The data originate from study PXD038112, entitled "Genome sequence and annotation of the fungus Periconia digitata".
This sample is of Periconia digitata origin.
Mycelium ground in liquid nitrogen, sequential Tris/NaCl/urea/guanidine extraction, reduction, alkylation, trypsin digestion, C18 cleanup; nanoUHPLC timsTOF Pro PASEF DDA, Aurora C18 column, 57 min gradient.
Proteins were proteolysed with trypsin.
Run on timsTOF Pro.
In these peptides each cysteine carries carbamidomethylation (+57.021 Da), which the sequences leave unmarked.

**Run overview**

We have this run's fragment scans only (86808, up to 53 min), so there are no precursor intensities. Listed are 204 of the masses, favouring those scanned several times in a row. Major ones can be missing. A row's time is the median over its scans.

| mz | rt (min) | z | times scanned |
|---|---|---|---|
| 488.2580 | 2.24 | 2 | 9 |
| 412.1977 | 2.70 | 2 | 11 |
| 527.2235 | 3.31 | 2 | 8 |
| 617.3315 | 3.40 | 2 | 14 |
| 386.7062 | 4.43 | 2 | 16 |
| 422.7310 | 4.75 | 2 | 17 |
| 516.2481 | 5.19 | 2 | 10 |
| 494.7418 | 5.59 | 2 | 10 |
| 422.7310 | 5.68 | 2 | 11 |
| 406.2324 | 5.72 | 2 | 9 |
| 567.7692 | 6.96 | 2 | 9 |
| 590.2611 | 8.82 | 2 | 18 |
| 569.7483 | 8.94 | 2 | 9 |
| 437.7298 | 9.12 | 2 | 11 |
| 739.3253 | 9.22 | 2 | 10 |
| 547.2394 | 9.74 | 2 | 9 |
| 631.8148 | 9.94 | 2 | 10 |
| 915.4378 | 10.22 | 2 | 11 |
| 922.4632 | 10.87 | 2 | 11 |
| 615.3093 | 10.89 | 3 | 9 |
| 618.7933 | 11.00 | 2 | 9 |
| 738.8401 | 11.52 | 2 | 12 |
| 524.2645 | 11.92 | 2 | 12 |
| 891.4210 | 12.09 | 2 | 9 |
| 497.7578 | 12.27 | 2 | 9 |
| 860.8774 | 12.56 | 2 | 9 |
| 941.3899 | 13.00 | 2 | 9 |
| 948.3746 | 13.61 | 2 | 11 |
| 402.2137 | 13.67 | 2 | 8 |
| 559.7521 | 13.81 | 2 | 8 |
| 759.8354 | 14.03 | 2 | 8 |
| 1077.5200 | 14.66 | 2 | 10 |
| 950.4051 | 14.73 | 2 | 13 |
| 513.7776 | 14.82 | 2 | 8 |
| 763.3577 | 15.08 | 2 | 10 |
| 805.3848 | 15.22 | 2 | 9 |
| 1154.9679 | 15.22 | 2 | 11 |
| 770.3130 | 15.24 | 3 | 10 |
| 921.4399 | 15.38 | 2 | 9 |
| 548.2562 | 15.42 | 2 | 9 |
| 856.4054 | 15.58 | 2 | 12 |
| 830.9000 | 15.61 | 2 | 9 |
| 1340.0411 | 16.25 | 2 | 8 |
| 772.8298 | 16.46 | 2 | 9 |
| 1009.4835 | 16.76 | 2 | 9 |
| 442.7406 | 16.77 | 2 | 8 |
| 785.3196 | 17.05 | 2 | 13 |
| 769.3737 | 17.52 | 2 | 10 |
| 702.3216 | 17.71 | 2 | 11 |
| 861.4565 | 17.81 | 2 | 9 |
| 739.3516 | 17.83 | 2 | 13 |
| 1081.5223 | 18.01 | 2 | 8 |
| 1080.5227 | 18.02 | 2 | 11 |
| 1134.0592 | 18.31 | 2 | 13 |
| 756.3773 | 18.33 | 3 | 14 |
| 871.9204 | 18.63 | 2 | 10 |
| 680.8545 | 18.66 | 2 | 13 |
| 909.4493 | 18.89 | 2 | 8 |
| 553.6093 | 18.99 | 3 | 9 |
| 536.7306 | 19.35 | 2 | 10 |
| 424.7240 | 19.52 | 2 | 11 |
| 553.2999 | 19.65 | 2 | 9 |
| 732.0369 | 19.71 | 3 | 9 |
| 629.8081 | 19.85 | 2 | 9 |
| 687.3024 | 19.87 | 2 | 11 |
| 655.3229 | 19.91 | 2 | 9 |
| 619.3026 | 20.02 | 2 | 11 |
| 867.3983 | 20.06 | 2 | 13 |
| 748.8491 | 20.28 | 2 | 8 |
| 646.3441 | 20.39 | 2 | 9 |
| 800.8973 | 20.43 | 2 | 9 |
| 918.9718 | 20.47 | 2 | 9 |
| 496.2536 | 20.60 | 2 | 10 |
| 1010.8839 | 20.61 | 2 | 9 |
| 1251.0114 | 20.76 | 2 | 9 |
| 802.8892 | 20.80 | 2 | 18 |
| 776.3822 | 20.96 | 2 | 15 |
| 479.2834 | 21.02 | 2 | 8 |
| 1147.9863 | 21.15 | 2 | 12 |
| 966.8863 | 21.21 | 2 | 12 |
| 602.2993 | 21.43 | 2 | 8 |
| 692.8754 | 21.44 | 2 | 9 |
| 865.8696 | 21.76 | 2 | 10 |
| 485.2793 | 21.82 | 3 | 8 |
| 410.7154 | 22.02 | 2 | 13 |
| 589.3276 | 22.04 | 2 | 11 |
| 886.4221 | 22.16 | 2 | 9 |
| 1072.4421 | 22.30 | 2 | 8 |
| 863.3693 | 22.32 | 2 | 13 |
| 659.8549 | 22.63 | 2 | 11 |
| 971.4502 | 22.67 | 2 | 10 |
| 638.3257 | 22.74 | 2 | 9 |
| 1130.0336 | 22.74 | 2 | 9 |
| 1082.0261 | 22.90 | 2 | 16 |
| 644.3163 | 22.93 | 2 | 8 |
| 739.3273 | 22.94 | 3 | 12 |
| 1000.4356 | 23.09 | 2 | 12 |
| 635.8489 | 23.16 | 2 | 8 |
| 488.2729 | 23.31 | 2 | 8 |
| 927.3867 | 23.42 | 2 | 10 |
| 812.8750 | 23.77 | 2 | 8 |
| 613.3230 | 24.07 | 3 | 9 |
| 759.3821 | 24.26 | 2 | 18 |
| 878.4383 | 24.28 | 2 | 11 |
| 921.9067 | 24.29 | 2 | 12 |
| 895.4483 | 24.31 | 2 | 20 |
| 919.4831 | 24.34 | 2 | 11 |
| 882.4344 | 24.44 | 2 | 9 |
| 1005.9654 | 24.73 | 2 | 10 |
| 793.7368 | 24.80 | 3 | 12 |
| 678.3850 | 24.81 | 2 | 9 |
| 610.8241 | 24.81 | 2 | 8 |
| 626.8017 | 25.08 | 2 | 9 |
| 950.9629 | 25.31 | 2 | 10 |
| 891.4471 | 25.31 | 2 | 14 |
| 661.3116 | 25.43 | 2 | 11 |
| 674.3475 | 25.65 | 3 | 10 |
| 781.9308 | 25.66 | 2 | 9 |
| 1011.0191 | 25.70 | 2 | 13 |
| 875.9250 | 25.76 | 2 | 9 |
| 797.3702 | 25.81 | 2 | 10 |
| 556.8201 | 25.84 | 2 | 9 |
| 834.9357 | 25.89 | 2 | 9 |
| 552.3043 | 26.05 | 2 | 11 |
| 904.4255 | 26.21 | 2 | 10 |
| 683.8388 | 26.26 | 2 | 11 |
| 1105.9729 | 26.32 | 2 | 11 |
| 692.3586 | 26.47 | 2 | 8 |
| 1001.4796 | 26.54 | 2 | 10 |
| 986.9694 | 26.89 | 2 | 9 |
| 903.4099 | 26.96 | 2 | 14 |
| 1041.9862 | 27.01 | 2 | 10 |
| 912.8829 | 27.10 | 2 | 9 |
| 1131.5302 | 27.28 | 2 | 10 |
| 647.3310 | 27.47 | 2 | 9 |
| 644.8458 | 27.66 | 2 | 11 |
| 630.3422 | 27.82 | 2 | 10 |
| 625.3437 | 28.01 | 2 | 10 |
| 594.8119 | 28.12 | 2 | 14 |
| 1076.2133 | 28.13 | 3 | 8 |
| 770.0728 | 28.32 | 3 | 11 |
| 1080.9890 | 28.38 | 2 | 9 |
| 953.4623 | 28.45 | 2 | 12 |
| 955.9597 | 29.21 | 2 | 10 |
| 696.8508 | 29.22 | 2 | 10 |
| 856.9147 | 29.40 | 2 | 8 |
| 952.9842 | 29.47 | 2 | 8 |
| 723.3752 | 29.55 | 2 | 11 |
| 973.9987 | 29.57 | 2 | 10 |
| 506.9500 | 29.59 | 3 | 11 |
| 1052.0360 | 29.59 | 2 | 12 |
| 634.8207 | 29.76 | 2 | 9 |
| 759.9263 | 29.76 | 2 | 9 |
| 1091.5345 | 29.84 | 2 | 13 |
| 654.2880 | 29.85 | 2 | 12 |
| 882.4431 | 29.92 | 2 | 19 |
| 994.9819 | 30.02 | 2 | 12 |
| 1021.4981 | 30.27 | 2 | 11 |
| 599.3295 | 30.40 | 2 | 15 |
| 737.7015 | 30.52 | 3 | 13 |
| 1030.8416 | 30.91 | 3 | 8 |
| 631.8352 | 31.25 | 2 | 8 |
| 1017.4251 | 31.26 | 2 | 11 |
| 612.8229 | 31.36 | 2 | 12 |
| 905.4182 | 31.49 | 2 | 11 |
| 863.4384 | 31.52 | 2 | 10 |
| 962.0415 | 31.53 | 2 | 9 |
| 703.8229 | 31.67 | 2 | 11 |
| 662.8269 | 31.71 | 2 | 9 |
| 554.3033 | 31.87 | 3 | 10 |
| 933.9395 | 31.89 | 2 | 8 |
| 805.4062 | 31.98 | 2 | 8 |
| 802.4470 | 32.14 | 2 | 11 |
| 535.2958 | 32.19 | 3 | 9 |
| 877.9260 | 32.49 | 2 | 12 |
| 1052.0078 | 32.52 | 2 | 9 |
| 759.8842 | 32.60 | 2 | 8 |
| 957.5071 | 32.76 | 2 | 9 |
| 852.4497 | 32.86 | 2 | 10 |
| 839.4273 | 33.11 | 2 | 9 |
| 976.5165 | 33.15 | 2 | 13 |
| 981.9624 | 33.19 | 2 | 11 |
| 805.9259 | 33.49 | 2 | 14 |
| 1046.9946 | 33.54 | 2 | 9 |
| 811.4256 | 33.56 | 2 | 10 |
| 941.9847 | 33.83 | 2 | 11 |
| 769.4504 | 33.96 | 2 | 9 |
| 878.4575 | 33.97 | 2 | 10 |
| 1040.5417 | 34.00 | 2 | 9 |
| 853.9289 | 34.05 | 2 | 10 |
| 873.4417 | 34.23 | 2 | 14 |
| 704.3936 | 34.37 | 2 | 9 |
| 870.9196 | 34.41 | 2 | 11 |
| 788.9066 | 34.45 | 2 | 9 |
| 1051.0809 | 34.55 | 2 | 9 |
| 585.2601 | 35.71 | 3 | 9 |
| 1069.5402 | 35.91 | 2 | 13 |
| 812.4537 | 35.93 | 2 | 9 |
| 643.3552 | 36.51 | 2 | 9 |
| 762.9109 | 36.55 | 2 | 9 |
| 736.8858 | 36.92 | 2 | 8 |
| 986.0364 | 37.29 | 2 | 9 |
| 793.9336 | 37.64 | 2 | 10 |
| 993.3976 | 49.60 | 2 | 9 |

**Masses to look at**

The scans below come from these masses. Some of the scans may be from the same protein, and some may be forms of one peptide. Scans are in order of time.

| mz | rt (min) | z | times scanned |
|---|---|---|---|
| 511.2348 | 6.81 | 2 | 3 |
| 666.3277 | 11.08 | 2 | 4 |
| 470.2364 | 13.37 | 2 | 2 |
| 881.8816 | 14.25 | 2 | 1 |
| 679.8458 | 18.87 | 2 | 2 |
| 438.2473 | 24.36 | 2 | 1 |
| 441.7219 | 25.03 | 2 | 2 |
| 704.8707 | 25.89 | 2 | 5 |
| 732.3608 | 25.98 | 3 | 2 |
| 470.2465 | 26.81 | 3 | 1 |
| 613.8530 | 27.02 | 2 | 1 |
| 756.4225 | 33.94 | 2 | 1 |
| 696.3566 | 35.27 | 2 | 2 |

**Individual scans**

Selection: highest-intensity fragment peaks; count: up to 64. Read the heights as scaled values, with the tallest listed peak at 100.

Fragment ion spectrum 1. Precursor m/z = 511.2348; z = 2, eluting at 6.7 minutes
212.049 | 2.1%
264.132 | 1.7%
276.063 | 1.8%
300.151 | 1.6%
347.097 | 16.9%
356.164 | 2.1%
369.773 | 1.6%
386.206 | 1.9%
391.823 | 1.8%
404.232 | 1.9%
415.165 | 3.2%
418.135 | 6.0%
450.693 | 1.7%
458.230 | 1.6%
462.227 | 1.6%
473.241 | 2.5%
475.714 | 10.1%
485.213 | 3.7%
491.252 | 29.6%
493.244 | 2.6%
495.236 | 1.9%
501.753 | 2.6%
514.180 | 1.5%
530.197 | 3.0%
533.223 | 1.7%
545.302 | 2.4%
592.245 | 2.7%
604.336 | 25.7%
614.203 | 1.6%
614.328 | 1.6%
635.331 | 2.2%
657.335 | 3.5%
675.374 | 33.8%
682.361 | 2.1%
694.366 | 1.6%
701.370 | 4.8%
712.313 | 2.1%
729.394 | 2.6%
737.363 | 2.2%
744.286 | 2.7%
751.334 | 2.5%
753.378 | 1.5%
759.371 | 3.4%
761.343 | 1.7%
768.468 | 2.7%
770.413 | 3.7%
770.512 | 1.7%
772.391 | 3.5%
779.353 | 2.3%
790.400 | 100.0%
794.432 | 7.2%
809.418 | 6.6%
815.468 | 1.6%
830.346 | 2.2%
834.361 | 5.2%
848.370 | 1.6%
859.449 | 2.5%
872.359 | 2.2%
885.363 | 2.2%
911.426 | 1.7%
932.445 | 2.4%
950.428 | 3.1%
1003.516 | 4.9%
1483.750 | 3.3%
Putative peptide: ACDACRIR
P(correct): 85%
Competing matches: something else (confidence 15%)
Peak assignments: y6 790.400; y5 675.374; y4 604.336; b3 347.097; y7++ 475.714; b4 418.135; y6-H2O 772.391; y7 950.428; int(CD) 276.063

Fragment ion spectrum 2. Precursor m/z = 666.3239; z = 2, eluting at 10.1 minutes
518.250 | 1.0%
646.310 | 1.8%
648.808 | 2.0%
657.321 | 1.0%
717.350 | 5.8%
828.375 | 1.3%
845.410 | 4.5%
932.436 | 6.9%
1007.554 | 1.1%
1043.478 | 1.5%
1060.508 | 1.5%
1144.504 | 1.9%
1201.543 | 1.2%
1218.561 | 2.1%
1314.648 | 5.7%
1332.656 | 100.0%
Putative peptide: LGTQSQAQDVER
P(correct): 99%
Peak assignments: y8 932.436; y6 717.350; y7 845.410; y11 1218.561; y10-NH3 1144.504; y5 646.310; y9 1060.508; y9-NH3 1043.478; y7-NH3 828.375; y11-NH3 1201.543; p-H2O++ 657.321; y4 518.250

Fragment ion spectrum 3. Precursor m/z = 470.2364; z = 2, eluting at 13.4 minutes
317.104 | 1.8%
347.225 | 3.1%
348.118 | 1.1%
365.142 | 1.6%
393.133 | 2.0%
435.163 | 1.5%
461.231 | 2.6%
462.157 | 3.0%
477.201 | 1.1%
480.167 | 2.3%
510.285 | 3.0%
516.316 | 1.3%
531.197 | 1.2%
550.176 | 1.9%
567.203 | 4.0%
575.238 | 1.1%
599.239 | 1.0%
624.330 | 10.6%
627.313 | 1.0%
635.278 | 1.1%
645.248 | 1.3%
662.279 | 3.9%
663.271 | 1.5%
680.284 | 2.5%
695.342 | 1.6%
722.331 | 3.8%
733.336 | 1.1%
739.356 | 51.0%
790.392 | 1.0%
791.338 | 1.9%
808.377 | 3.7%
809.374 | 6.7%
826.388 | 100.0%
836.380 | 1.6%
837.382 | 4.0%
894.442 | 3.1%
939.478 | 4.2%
Putative peptide: unidentified

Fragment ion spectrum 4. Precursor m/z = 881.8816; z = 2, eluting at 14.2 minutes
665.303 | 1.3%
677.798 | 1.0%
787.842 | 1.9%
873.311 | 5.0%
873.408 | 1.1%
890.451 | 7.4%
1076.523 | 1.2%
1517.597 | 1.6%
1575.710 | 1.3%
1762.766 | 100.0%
Putative peptide: TSGYYDADPKPEEYK
P(correct): 90%
Peak assignments: y7 890.451; b8 873.311; y13++ 787.842; y5 665.303; y9 1076.523; y11++ 677.798

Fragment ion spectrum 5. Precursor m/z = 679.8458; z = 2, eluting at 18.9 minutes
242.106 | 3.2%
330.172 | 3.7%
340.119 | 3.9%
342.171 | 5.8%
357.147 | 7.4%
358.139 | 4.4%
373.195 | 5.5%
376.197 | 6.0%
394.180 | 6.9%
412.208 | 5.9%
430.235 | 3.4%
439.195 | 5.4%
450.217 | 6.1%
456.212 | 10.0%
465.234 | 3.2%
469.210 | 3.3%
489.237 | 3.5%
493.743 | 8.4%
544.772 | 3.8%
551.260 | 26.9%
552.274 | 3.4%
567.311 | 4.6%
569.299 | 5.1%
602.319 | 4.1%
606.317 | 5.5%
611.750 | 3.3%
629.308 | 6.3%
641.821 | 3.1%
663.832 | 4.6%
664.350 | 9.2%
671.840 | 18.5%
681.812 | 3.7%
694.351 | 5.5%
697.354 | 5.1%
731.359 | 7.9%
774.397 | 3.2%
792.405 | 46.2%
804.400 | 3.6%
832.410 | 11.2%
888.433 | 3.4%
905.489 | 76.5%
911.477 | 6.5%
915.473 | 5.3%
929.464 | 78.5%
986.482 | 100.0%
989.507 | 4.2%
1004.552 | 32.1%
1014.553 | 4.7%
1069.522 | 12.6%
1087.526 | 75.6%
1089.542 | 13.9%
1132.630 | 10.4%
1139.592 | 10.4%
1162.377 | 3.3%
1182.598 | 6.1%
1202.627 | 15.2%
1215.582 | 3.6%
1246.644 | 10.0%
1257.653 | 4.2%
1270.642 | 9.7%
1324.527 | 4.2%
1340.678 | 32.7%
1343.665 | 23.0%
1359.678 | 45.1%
Putative peptide: ASLTGPTELNAER
P(correct): 99%
Peak assignments: y9 986.482; y8 929.464; y10 1087.526; y10-H2O 1069.522; y7 832.410; y9++ 493.743; y6 731.359; y11-H2O 1182.598; y5 602.319; y4 489.237; y8++ 465.234

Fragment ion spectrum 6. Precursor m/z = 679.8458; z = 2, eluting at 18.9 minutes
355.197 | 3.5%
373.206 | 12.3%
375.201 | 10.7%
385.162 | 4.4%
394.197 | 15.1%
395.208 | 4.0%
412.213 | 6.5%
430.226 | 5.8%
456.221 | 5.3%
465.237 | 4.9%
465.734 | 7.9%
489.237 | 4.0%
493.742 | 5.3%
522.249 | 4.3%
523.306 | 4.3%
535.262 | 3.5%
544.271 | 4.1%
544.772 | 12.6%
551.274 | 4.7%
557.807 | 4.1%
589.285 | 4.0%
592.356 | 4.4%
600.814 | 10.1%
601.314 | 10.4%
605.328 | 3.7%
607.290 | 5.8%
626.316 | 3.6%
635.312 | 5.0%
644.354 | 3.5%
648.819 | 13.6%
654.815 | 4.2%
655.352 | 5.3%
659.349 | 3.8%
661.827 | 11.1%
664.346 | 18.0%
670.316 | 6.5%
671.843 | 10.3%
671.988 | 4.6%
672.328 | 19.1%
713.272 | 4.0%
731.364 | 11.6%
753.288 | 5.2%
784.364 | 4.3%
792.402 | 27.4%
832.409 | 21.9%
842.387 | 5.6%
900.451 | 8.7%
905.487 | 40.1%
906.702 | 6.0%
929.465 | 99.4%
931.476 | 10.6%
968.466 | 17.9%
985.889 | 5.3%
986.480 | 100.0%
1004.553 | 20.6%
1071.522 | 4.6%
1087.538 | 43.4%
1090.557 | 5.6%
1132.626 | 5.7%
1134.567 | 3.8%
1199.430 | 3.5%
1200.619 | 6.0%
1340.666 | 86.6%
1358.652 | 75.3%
Same precursor as scan 5 and at about the same time. The peaks in common include scan 5's y4, y6, y7, y8, y8++, y9, y9++ and y10.
Putative peptide: ASLTGPTELNAER
P(correct): 99%
Peak assignments: y9 986.480; y8 929.465; y10 1087.538; y7 832.409; y9-H2O 968.466; b4 373.206; y6 731.364; y3 375.201; y11++ iso1 601.314; y11++ 600.814; b5-H2O 412.213; y11 1200.619; b5 430.226; y9++ 493.742; y8++ 465.237; y10++ 544.271; y4 489.237; int(PTELNA) 626.316; y10-H2O++ 535.262; b4-H2O 355.197

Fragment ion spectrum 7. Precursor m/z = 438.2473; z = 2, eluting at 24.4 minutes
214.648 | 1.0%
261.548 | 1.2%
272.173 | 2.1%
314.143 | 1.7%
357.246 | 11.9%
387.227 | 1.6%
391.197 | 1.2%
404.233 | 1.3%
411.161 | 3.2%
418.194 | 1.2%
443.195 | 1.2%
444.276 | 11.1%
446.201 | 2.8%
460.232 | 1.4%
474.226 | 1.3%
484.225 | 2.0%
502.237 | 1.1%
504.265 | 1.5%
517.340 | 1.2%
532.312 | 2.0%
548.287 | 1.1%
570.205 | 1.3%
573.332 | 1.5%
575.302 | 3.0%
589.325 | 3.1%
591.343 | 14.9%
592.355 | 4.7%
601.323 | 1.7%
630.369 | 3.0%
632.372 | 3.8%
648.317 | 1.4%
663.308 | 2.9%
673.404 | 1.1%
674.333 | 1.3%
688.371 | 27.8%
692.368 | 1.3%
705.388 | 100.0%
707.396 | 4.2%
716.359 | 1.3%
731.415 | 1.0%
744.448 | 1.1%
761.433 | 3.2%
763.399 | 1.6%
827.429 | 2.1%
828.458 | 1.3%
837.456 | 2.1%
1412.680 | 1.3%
Putative peptide: GINFSPIK
P(correct): 75%
Competing matches: something else (confidence 25%)
Peak assignments: y6 705.388; y6-NH3 688.371; y5 591.343; y3 357.246; y4 444.276; int(NFSP) 446.201; y5-H2O 573.332; b5-NH3 502.237

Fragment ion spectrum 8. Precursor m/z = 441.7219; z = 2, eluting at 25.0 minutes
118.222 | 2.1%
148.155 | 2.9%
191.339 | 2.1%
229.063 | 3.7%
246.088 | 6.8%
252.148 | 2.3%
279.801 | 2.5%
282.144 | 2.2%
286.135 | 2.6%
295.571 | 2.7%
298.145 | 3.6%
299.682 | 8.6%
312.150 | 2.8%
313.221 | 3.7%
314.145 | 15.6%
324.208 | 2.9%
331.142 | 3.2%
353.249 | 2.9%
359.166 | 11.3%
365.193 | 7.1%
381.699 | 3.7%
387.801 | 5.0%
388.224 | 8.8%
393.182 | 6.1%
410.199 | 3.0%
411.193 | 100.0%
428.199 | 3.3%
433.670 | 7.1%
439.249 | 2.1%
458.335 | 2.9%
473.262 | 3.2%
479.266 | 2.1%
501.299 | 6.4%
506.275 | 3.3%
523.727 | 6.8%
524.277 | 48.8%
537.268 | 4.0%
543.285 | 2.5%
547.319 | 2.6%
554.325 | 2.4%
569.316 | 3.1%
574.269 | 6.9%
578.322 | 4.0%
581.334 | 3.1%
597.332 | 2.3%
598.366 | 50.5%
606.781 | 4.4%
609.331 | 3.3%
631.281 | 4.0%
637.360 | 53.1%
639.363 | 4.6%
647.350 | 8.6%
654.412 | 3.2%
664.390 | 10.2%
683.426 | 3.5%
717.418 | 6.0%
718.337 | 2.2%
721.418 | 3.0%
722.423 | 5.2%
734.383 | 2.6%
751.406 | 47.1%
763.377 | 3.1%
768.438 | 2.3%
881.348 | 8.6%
Putative peptide: MNLLPTGH
P(correct): 99%
Peak assignments: y4 411.193; y6 637.360; y5 524.277; y7 751.406; y3 314.145; b3 359.166; b2 246.088; y4-H2O 393.182; b2-NH3 229.063; y5-H2O 506.275; b5 569.316; y7-NH3 734.383

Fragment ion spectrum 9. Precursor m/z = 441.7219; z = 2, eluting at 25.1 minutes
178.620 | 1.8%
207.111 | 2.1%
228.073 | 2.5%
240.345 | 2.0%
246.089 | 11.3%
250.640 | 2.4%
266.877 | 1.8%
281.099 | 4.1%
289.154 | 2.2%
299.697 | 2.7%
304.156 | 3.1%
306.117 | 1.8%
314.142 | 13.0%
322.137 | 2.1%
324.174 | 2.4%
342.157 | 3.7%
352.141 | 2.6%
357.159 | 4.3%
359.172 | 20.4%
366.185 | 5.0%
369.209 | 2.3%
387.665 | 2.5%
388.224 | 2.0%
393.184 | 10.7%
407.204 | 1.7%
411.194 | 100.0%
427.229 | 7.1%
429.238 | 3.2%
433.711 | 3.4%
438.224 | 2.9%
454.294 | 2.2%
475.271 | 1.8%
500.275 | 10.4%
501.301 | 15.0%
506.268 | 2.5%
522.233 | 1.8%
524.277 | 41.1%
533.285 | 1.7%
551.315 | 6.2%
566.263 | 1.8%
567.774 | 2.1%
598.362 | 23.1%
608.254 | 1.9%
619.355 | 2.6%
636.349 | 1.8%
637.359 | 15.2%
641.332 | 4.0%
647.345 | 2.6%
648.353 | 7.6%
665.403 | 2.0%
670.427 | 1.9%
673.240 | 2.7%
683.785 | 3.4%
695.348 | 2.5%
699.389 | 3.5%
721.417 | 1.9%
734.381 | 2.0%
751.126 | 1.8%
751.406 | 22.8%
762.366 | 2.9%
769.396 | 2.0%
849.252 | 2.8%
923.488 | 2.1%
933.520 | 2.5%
The same precursor as scan 8 and at about the same time. Recurring here: that scan's b2, b3, y3, y4, y5, y6 and y7.
Putative peptide: MNLLPTGH
P(correct): 99%
Peak assignments: y4 411.194; y5 524.277; y7 751.406; b3 359.172; y6 637.359; y3 314.142; b2 246.089; y4-H2O 393.184; y6-H2O 619.355; y5-H2O 506.268; int(LPTG) 369.209; y7-NH3 734.381

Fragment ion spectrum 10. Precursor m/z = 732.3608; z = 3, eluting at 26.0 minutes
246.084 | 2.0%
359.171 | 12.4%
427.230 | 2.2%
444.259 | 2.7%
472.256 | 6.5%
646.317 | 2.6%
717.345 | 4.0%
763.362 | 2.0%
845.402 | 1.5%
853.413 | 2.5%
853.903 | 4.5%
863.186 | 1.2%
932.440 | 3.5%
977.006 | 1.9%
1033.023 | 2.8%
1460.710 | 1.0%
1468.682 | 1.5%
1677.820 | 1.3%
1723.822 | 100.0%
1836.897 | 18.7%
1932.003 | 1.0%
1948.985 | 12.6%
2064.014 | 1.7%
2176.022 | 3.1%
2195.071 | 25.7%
Relative to scan 2, the neutral mass is about 863.43 Da heavier. Recurring here: that scan's y5, y6, y7 and y8.
Putative peptide: MNLLPTGHLGTQSQAQDVER
P(correct): 90%
Peak assignments: y16 1723.822; p 2195.071; y17 1836.897; b3 359.171; b4 472.256; y16-NH3++ 853.903; y6 717.345; y8 932.440; a4 444.259; y5 646.317; y16-H2O++ 853.413; y14++ 763.362; b2 246.084; y19 2064.014; y13 1468.682; y7 845.402; b16 1677.820; b14-H2O 1460.710

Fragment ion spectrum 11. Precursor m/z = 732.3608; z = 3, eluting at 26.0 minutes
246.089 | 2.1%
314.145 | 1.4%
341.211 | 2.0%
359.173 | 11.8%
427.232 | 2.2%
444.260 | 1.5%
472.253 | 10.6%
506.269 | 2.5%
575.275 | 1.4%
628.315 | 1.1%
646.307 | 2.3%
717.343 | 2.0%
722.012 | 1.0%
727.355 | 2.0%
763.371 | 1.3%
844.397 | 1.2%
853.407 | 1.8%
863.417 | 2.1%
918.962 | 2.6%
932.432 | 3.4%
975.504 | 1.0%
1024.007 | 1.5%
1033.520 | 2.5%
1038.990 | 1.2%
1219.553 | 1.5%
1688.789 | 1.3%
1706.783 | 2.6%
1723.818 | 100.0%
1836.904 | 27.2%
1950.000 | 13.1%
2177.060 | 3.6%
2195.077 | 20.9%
Same precursor as scan 10 and at about the same time. The peaks in common include scan 10's b3, b4, y5, y6, y8, y14++, y16 and y17.
Putative peptide: MNLLPTGHLGTQSQAQDVER
P(correct): 90%
Peak assignments: y16 1723.818; y17 1836.904; p 2195.077; y18 1950.000; b3 359.173; b4 472.253; y8 932.432; y17++ 918.962; y16-NH3 1706.783; int(PTGHL) 506.269; y5 646.307; b2 246.089; y6 717.343; y16-H2O++ 853.407; a4 444.260; y19-NH3++ 1024.007; y14++ 763.371; y5-H2O 628.315; y18++ 975.504

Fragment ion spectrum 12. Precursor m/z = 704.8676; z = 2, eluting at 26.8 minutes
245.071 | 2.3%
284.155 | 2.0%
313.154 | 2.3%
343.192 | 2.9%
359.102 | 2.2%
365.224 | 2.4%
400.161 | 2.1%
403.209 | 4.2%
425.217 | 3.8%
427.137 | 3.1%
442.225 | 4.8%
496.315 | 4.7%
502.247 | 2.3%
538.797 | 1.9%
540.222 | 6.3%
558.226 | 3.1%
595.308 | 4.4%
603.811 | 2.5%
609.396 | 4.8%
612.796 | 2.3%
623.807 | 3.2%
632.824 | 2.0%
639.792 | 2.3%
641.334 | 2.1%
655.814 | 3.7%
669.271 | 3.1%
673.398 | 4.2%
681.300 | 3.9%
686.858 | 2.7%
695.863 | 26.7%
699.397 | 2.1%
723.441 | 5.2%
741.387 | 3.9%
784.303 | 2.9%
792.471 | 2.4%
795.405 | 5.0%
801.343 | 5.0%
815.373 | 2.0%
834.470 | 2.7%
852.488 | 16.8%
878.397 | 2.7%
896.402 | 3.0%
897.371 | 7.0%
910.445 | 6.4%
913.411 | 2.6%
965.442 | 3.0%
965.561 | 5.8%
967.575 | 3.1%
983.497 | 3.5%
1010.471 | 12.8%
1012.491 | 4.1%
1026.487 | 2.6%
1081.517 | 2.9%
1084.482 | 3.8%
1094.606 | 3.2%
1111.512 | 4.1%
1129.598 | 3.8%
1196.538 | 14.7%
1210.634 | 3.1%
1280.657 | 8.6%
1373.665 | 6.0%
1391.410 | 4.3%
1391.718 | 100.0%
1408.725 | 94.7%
Putative peptide: QADEIENILVHK
P(correct): 90%
Peak assignments: p 1408.725; p-H2O++ 695.863; y7 852.488; y11 1280.657; b5-NH3 540.222; y8 965.561; y6 723.441; y5 609.396; y4 496.315; y9 1094.606; b6-NH3 669.271; b4-NH3 427.137; y7-H2O 834.470; b9 1026.487; b8 913.411; y3-H2O 365.224; y9-H2O++ 538.797

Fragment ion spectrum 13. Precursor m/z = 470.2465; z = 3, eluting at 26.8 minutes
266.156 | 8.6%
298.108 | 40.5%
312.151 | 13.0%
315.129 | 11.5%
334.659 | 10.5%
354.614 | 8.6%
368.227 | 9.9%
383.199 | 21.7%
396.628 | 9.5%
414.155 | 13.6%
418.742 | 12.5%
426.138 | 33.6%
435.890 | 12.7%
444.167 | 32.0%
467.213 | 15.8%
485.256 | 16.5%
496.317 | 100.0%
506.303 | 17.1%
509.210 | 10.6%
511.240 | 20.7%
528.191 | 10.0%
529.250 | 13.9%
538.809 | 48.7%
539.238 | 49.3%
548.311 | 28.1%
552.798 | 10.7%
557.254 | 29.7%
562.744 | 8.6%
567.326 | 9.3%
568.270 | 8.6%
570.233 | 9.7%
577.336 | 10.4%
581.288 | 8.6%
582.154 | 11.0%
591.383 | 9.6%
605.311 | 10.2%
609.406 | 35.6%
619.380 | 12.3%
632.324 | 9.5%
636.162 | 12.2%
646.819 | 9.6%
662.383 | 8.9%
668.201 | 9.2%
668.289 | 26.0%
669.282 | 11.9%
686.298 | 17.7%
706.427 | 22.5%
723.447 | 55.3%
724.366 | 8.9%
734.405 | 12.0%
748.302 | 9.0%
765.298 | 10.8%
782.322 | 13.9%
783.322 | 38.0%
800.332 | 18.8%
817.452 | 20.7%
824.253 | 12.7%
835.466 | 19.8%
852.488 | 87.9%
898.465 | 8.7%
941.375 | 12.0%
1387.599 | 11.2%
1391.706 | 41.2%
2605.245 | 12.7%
The same neutral mass as scan 12, at another charge and at about the same time. The peaks in common include that scan's y4, y5, y6 and y7.
Putative peptide: QADEIENILVHK
P(correct): 99%
Peak assignments: y4 496.317; y7 852.488; y6 723.447; b5-H2O 539.238; y9-H2O++ 538.809; b3-NH3 298.108; b7-NH3 783.322; y5 609.406; b4 444.167; b5 557.254; b6-H2O 668.289; y6-NH3 706.427; y7-NH3 835.466; b7 800.332; b6 686.298; b7-H2O 782.322; b3 315.129; y11-NH3++ 632.324

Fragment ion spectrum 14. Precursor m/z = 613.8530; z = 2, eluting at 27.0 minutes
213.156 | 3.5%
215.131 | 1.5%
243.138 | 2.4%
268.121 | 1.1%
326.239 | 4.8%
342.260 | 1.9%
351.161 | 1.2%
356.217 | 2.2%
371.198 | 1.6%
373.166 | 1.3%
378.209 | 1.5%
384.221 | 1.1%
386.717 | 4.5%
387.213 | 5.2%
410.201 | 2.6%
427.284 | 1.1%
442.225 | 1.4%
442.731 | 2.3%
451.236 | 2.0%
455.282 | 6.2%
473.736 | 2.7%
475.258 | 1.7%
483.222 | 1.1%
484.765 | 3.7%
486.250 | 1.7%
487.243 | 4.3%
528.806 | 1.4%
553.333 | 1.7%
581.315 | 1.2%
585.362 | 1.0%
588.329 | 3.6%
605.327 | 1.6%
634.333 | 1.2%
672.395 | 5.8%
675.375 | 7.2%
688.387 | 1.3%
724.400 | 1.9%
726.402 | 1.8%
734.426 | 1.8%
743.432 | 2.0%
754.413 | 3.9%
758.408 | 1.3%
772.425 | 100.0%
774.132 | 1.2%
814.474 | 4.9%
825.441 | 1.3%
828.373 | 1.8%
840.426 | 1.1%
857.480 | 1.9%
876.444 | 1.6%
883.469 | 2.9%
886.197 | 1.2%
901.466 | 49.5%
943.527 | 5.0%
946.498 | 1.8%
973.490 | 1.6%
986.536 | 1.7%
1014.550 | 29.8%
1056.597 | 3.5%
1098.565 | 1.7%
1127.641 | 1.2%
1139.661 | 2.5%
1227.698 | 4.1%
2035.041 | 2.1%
Putative peptide: VLIEPSINSVR
P(correct): 99%
Peak assignments: y7 772.425; y8 901.466; y9 1014.550; y6 675.375; b4 455.282; b3 326.239; y7++ 386.717; y7-H2O 754.413; b2 213.156; int(LIE) 356.217; y8++ 451.236; y4 475.258; y10 1127.641

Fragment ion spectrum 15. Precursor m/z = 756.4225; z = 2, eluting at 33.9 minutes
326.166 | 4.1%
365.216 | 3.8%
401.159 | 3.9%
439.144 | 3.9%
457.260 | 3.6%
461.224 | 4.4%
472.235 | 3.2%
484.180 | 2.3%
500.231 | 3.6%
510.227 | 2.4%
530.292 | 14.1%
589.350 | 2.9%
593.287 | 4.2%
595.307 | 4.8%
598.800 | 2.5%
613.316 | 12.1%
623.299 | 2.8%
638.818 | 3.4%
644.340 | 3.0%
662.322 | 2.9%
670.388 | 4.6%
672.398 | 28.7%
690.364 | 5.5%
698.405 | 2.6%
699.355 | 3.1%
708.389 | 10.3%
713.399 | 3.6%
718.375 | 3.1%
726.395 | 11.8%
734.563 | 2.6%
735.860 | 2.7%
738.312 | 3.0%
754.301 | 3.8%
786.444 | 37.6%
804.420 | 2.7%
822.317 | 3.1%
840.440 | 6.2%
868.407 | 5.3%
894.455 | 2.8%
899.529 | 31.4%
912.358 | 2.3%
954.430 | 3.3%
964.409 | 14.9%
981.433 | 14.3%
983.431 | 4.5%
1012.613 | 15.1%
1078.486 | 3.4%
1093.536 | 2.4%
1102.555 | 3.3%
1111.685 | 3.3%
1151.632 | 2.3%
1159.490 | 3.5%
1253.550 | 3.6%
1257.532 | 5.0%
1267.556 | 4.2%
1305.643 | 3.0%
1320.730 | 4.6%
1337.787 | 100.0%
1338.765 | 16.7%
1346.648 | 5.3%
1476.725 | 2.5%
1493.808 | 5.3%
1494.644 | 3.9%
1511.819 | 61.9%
Putative peptide: SSPEVLLNPLTVSR
P(correct): 99%
Peak assignments: y12 1337.787; y7 786.444; y8 899.529; y6 672.398; y9 1012.613; b6 613.316; b7 726.395; b7-H2O 708.389; b8 840.440; b6-H2O 595.307; b13-NH3 1320.730; b4 401.159; b5 500.231; y10 1111.685; a5 472.235; a7 698.405; b11 1151.632

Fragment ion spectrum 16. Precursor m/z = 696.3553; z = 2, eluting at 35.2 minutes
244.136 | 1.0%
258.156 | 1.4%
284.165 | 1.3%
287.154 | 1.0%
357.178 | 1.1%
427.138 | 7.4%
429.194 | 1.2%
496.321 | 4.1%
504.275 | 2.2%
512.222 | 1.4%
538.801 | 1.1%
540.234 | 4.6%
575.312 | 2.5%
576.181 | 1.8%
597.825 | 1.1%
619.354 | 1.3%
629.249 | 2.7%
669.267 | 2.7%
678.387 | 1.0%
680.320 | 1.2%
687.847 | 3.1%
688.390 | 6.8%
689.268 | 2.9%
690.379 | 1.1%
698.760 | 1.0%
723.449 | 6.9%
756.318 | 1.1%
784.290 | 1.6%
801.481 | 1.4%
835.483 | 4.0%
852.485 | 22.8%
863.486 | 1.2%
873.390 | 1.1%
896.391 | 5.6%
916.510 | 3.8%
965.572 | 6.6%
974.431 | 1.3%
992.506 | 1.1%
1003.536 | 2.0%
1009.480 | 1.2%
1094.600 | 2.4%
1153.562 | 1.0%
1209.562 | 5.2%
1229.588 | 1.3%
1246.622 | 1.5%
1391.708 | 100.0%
Compared with scan 13, this peptide measures about 17.02 Da lighter. The peaks in common include that scan's y4, y6 and y7. Shifted by that mass: that scan's b4 to 427.138, b5 to 540.234, b6 to 669.267.
Putative peptide: [Gln->pyro-Glu]-QADEIENILVHK
P(correct): 99%
Peak assignments: p 1391.708; y7 852.485; b4 427.138; y6 723.449; y8 965.572; b8 896.391; b5 540.234; y4 496.321; p-NH3++ 687.847; b6 669.267; y9 1094.600; y2 284.165; b9 1009.480; int(ADEI) 429.194; y9-H2O++ 538.801

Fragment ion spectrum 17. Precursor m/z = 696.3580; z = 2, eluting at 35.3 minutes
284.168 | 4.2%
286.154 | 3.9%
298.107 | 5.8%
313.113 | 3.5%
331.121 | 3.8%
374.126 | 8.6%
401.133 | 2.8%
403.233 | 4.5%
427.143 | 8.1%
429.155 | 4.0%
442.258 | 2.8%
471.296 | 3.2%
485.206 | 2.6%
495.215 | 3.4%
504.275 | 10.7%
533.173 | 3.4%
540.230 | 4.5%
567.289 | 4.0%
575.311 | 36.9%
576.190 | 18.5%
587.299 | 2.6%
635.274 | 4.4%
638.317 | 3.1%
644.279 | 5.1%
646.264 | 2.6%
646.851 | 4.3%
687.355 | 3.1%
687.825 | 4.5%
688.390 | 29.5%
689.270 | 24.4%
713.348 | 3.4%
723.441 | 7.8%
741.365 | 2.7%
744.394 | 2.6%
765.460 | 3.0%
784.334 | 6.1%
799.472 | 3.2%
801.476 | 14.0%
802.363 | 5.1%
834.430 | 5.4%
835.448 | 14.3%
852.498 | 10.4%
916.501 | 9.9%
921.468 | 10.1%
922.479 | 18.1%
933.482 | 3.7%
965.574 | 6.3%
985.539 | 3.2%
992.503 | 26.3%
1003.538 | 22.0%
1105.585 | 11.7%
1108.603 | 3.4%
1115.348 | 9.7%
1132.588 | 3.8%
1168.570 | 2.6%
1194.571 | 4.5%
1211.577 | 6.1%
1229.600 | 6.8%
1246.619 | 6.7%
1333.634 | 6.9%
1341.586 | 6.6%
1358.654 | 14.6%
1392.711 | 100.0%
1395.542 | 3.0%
The same precursor as scan 16 and at about the same time. Recurring here: scan 16's b4, b5, y2, y6, y7 and y8.
Putative peptide: [Gln->pyro-Glu]-QADEIENILVHK
P(correct): 90%
Peak assignments: y7 852.498; b4 427.143; y6 723.441; y8 965.574; b3 298.107; b5 540.230; y2 284.168; p-H2O++ 687.355

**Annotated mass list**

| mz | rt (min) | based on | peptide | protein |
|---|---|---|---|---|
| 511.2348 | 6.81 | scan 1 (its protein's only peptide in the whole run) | ACDACRIR | Zn(2)-C6 fungal-type domain-containing protein (A0A9W4URK0) (rests on one peptide) |
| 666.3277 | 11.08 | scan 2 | LGTQSQAQDVER | Peptide transporter PTR2-A (A0A9W4U4Y9) |
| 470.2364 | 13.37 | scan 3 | unknown | - |
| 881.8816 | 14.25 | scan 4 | TSGYYDADPKPEEYK | Peptide transporter PTR2-A (A0A9W4U4Y9) |
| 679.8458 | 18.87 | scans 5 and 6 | ASLTGPTELNAER | Peptide transporter PTR2-A (A0A9W4U4Y9) |
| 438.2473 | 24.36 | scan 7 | GINFSPIK (uncertain) | Peptide transporter PTR2-A (A0A9W4U4Y9), if the peptide is right |
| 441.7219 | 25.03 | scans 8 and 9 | MNLLPTGH | Peptide transporter PTR2-A (A0A9W4U4Y9) |
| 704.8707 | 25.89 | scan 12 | QADEIENILVHK | Actin-related protein 2/3 complex subunit 4 (A0A9W4UQ91) |
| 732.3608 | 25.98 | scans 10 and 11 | MNLLPTGHLGTQSQAQDVER | Peptide transporter PTR2-A (A0A9W4U4Y9) |
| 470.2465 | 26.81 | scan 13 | QADEIENILVHK | Actin-related protein 2/3 complex subunit 4 (A0A9W4UQ91) |
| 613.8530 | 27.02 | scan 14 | VLIEPSINSVR | Actin-related protein 2/3 complex subunit 4 (A0A9W4UQ91) |
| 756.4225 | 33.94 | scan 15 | SSPEVLLNPLTVSR | Actin-related protein 2/3 complex subunit 4 (A0A9W4UQ91) |
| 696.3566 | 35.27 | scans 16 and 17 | [Gln->pyro-Glu]-QADEIENILVHK | Actin-related protein 2/3 complex subunit 4 (A0A9W4UQ91) |

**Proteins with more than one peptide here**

- Scans 2, 4, 5, 6, 8, 9, 10 and 11: 5 peptides of Peptide transporter PTR2-A (PDIGIT_LOCUS1257, A0A9W4U4Y9). These scans cover residues 477-491, 592-611 and 621-633 of its 639 residues. Scan 7 may belong here too.
- Scans 12, 13, 14, 15, 16 and 17: 3 peptides of Actin-related protein 2/3 complex subunit 4 (PDIGIT_LOCUS12294, A0A9W4UQ91). These scans cover residues 42-55, 61-71 and 78-89 of its 188 residues.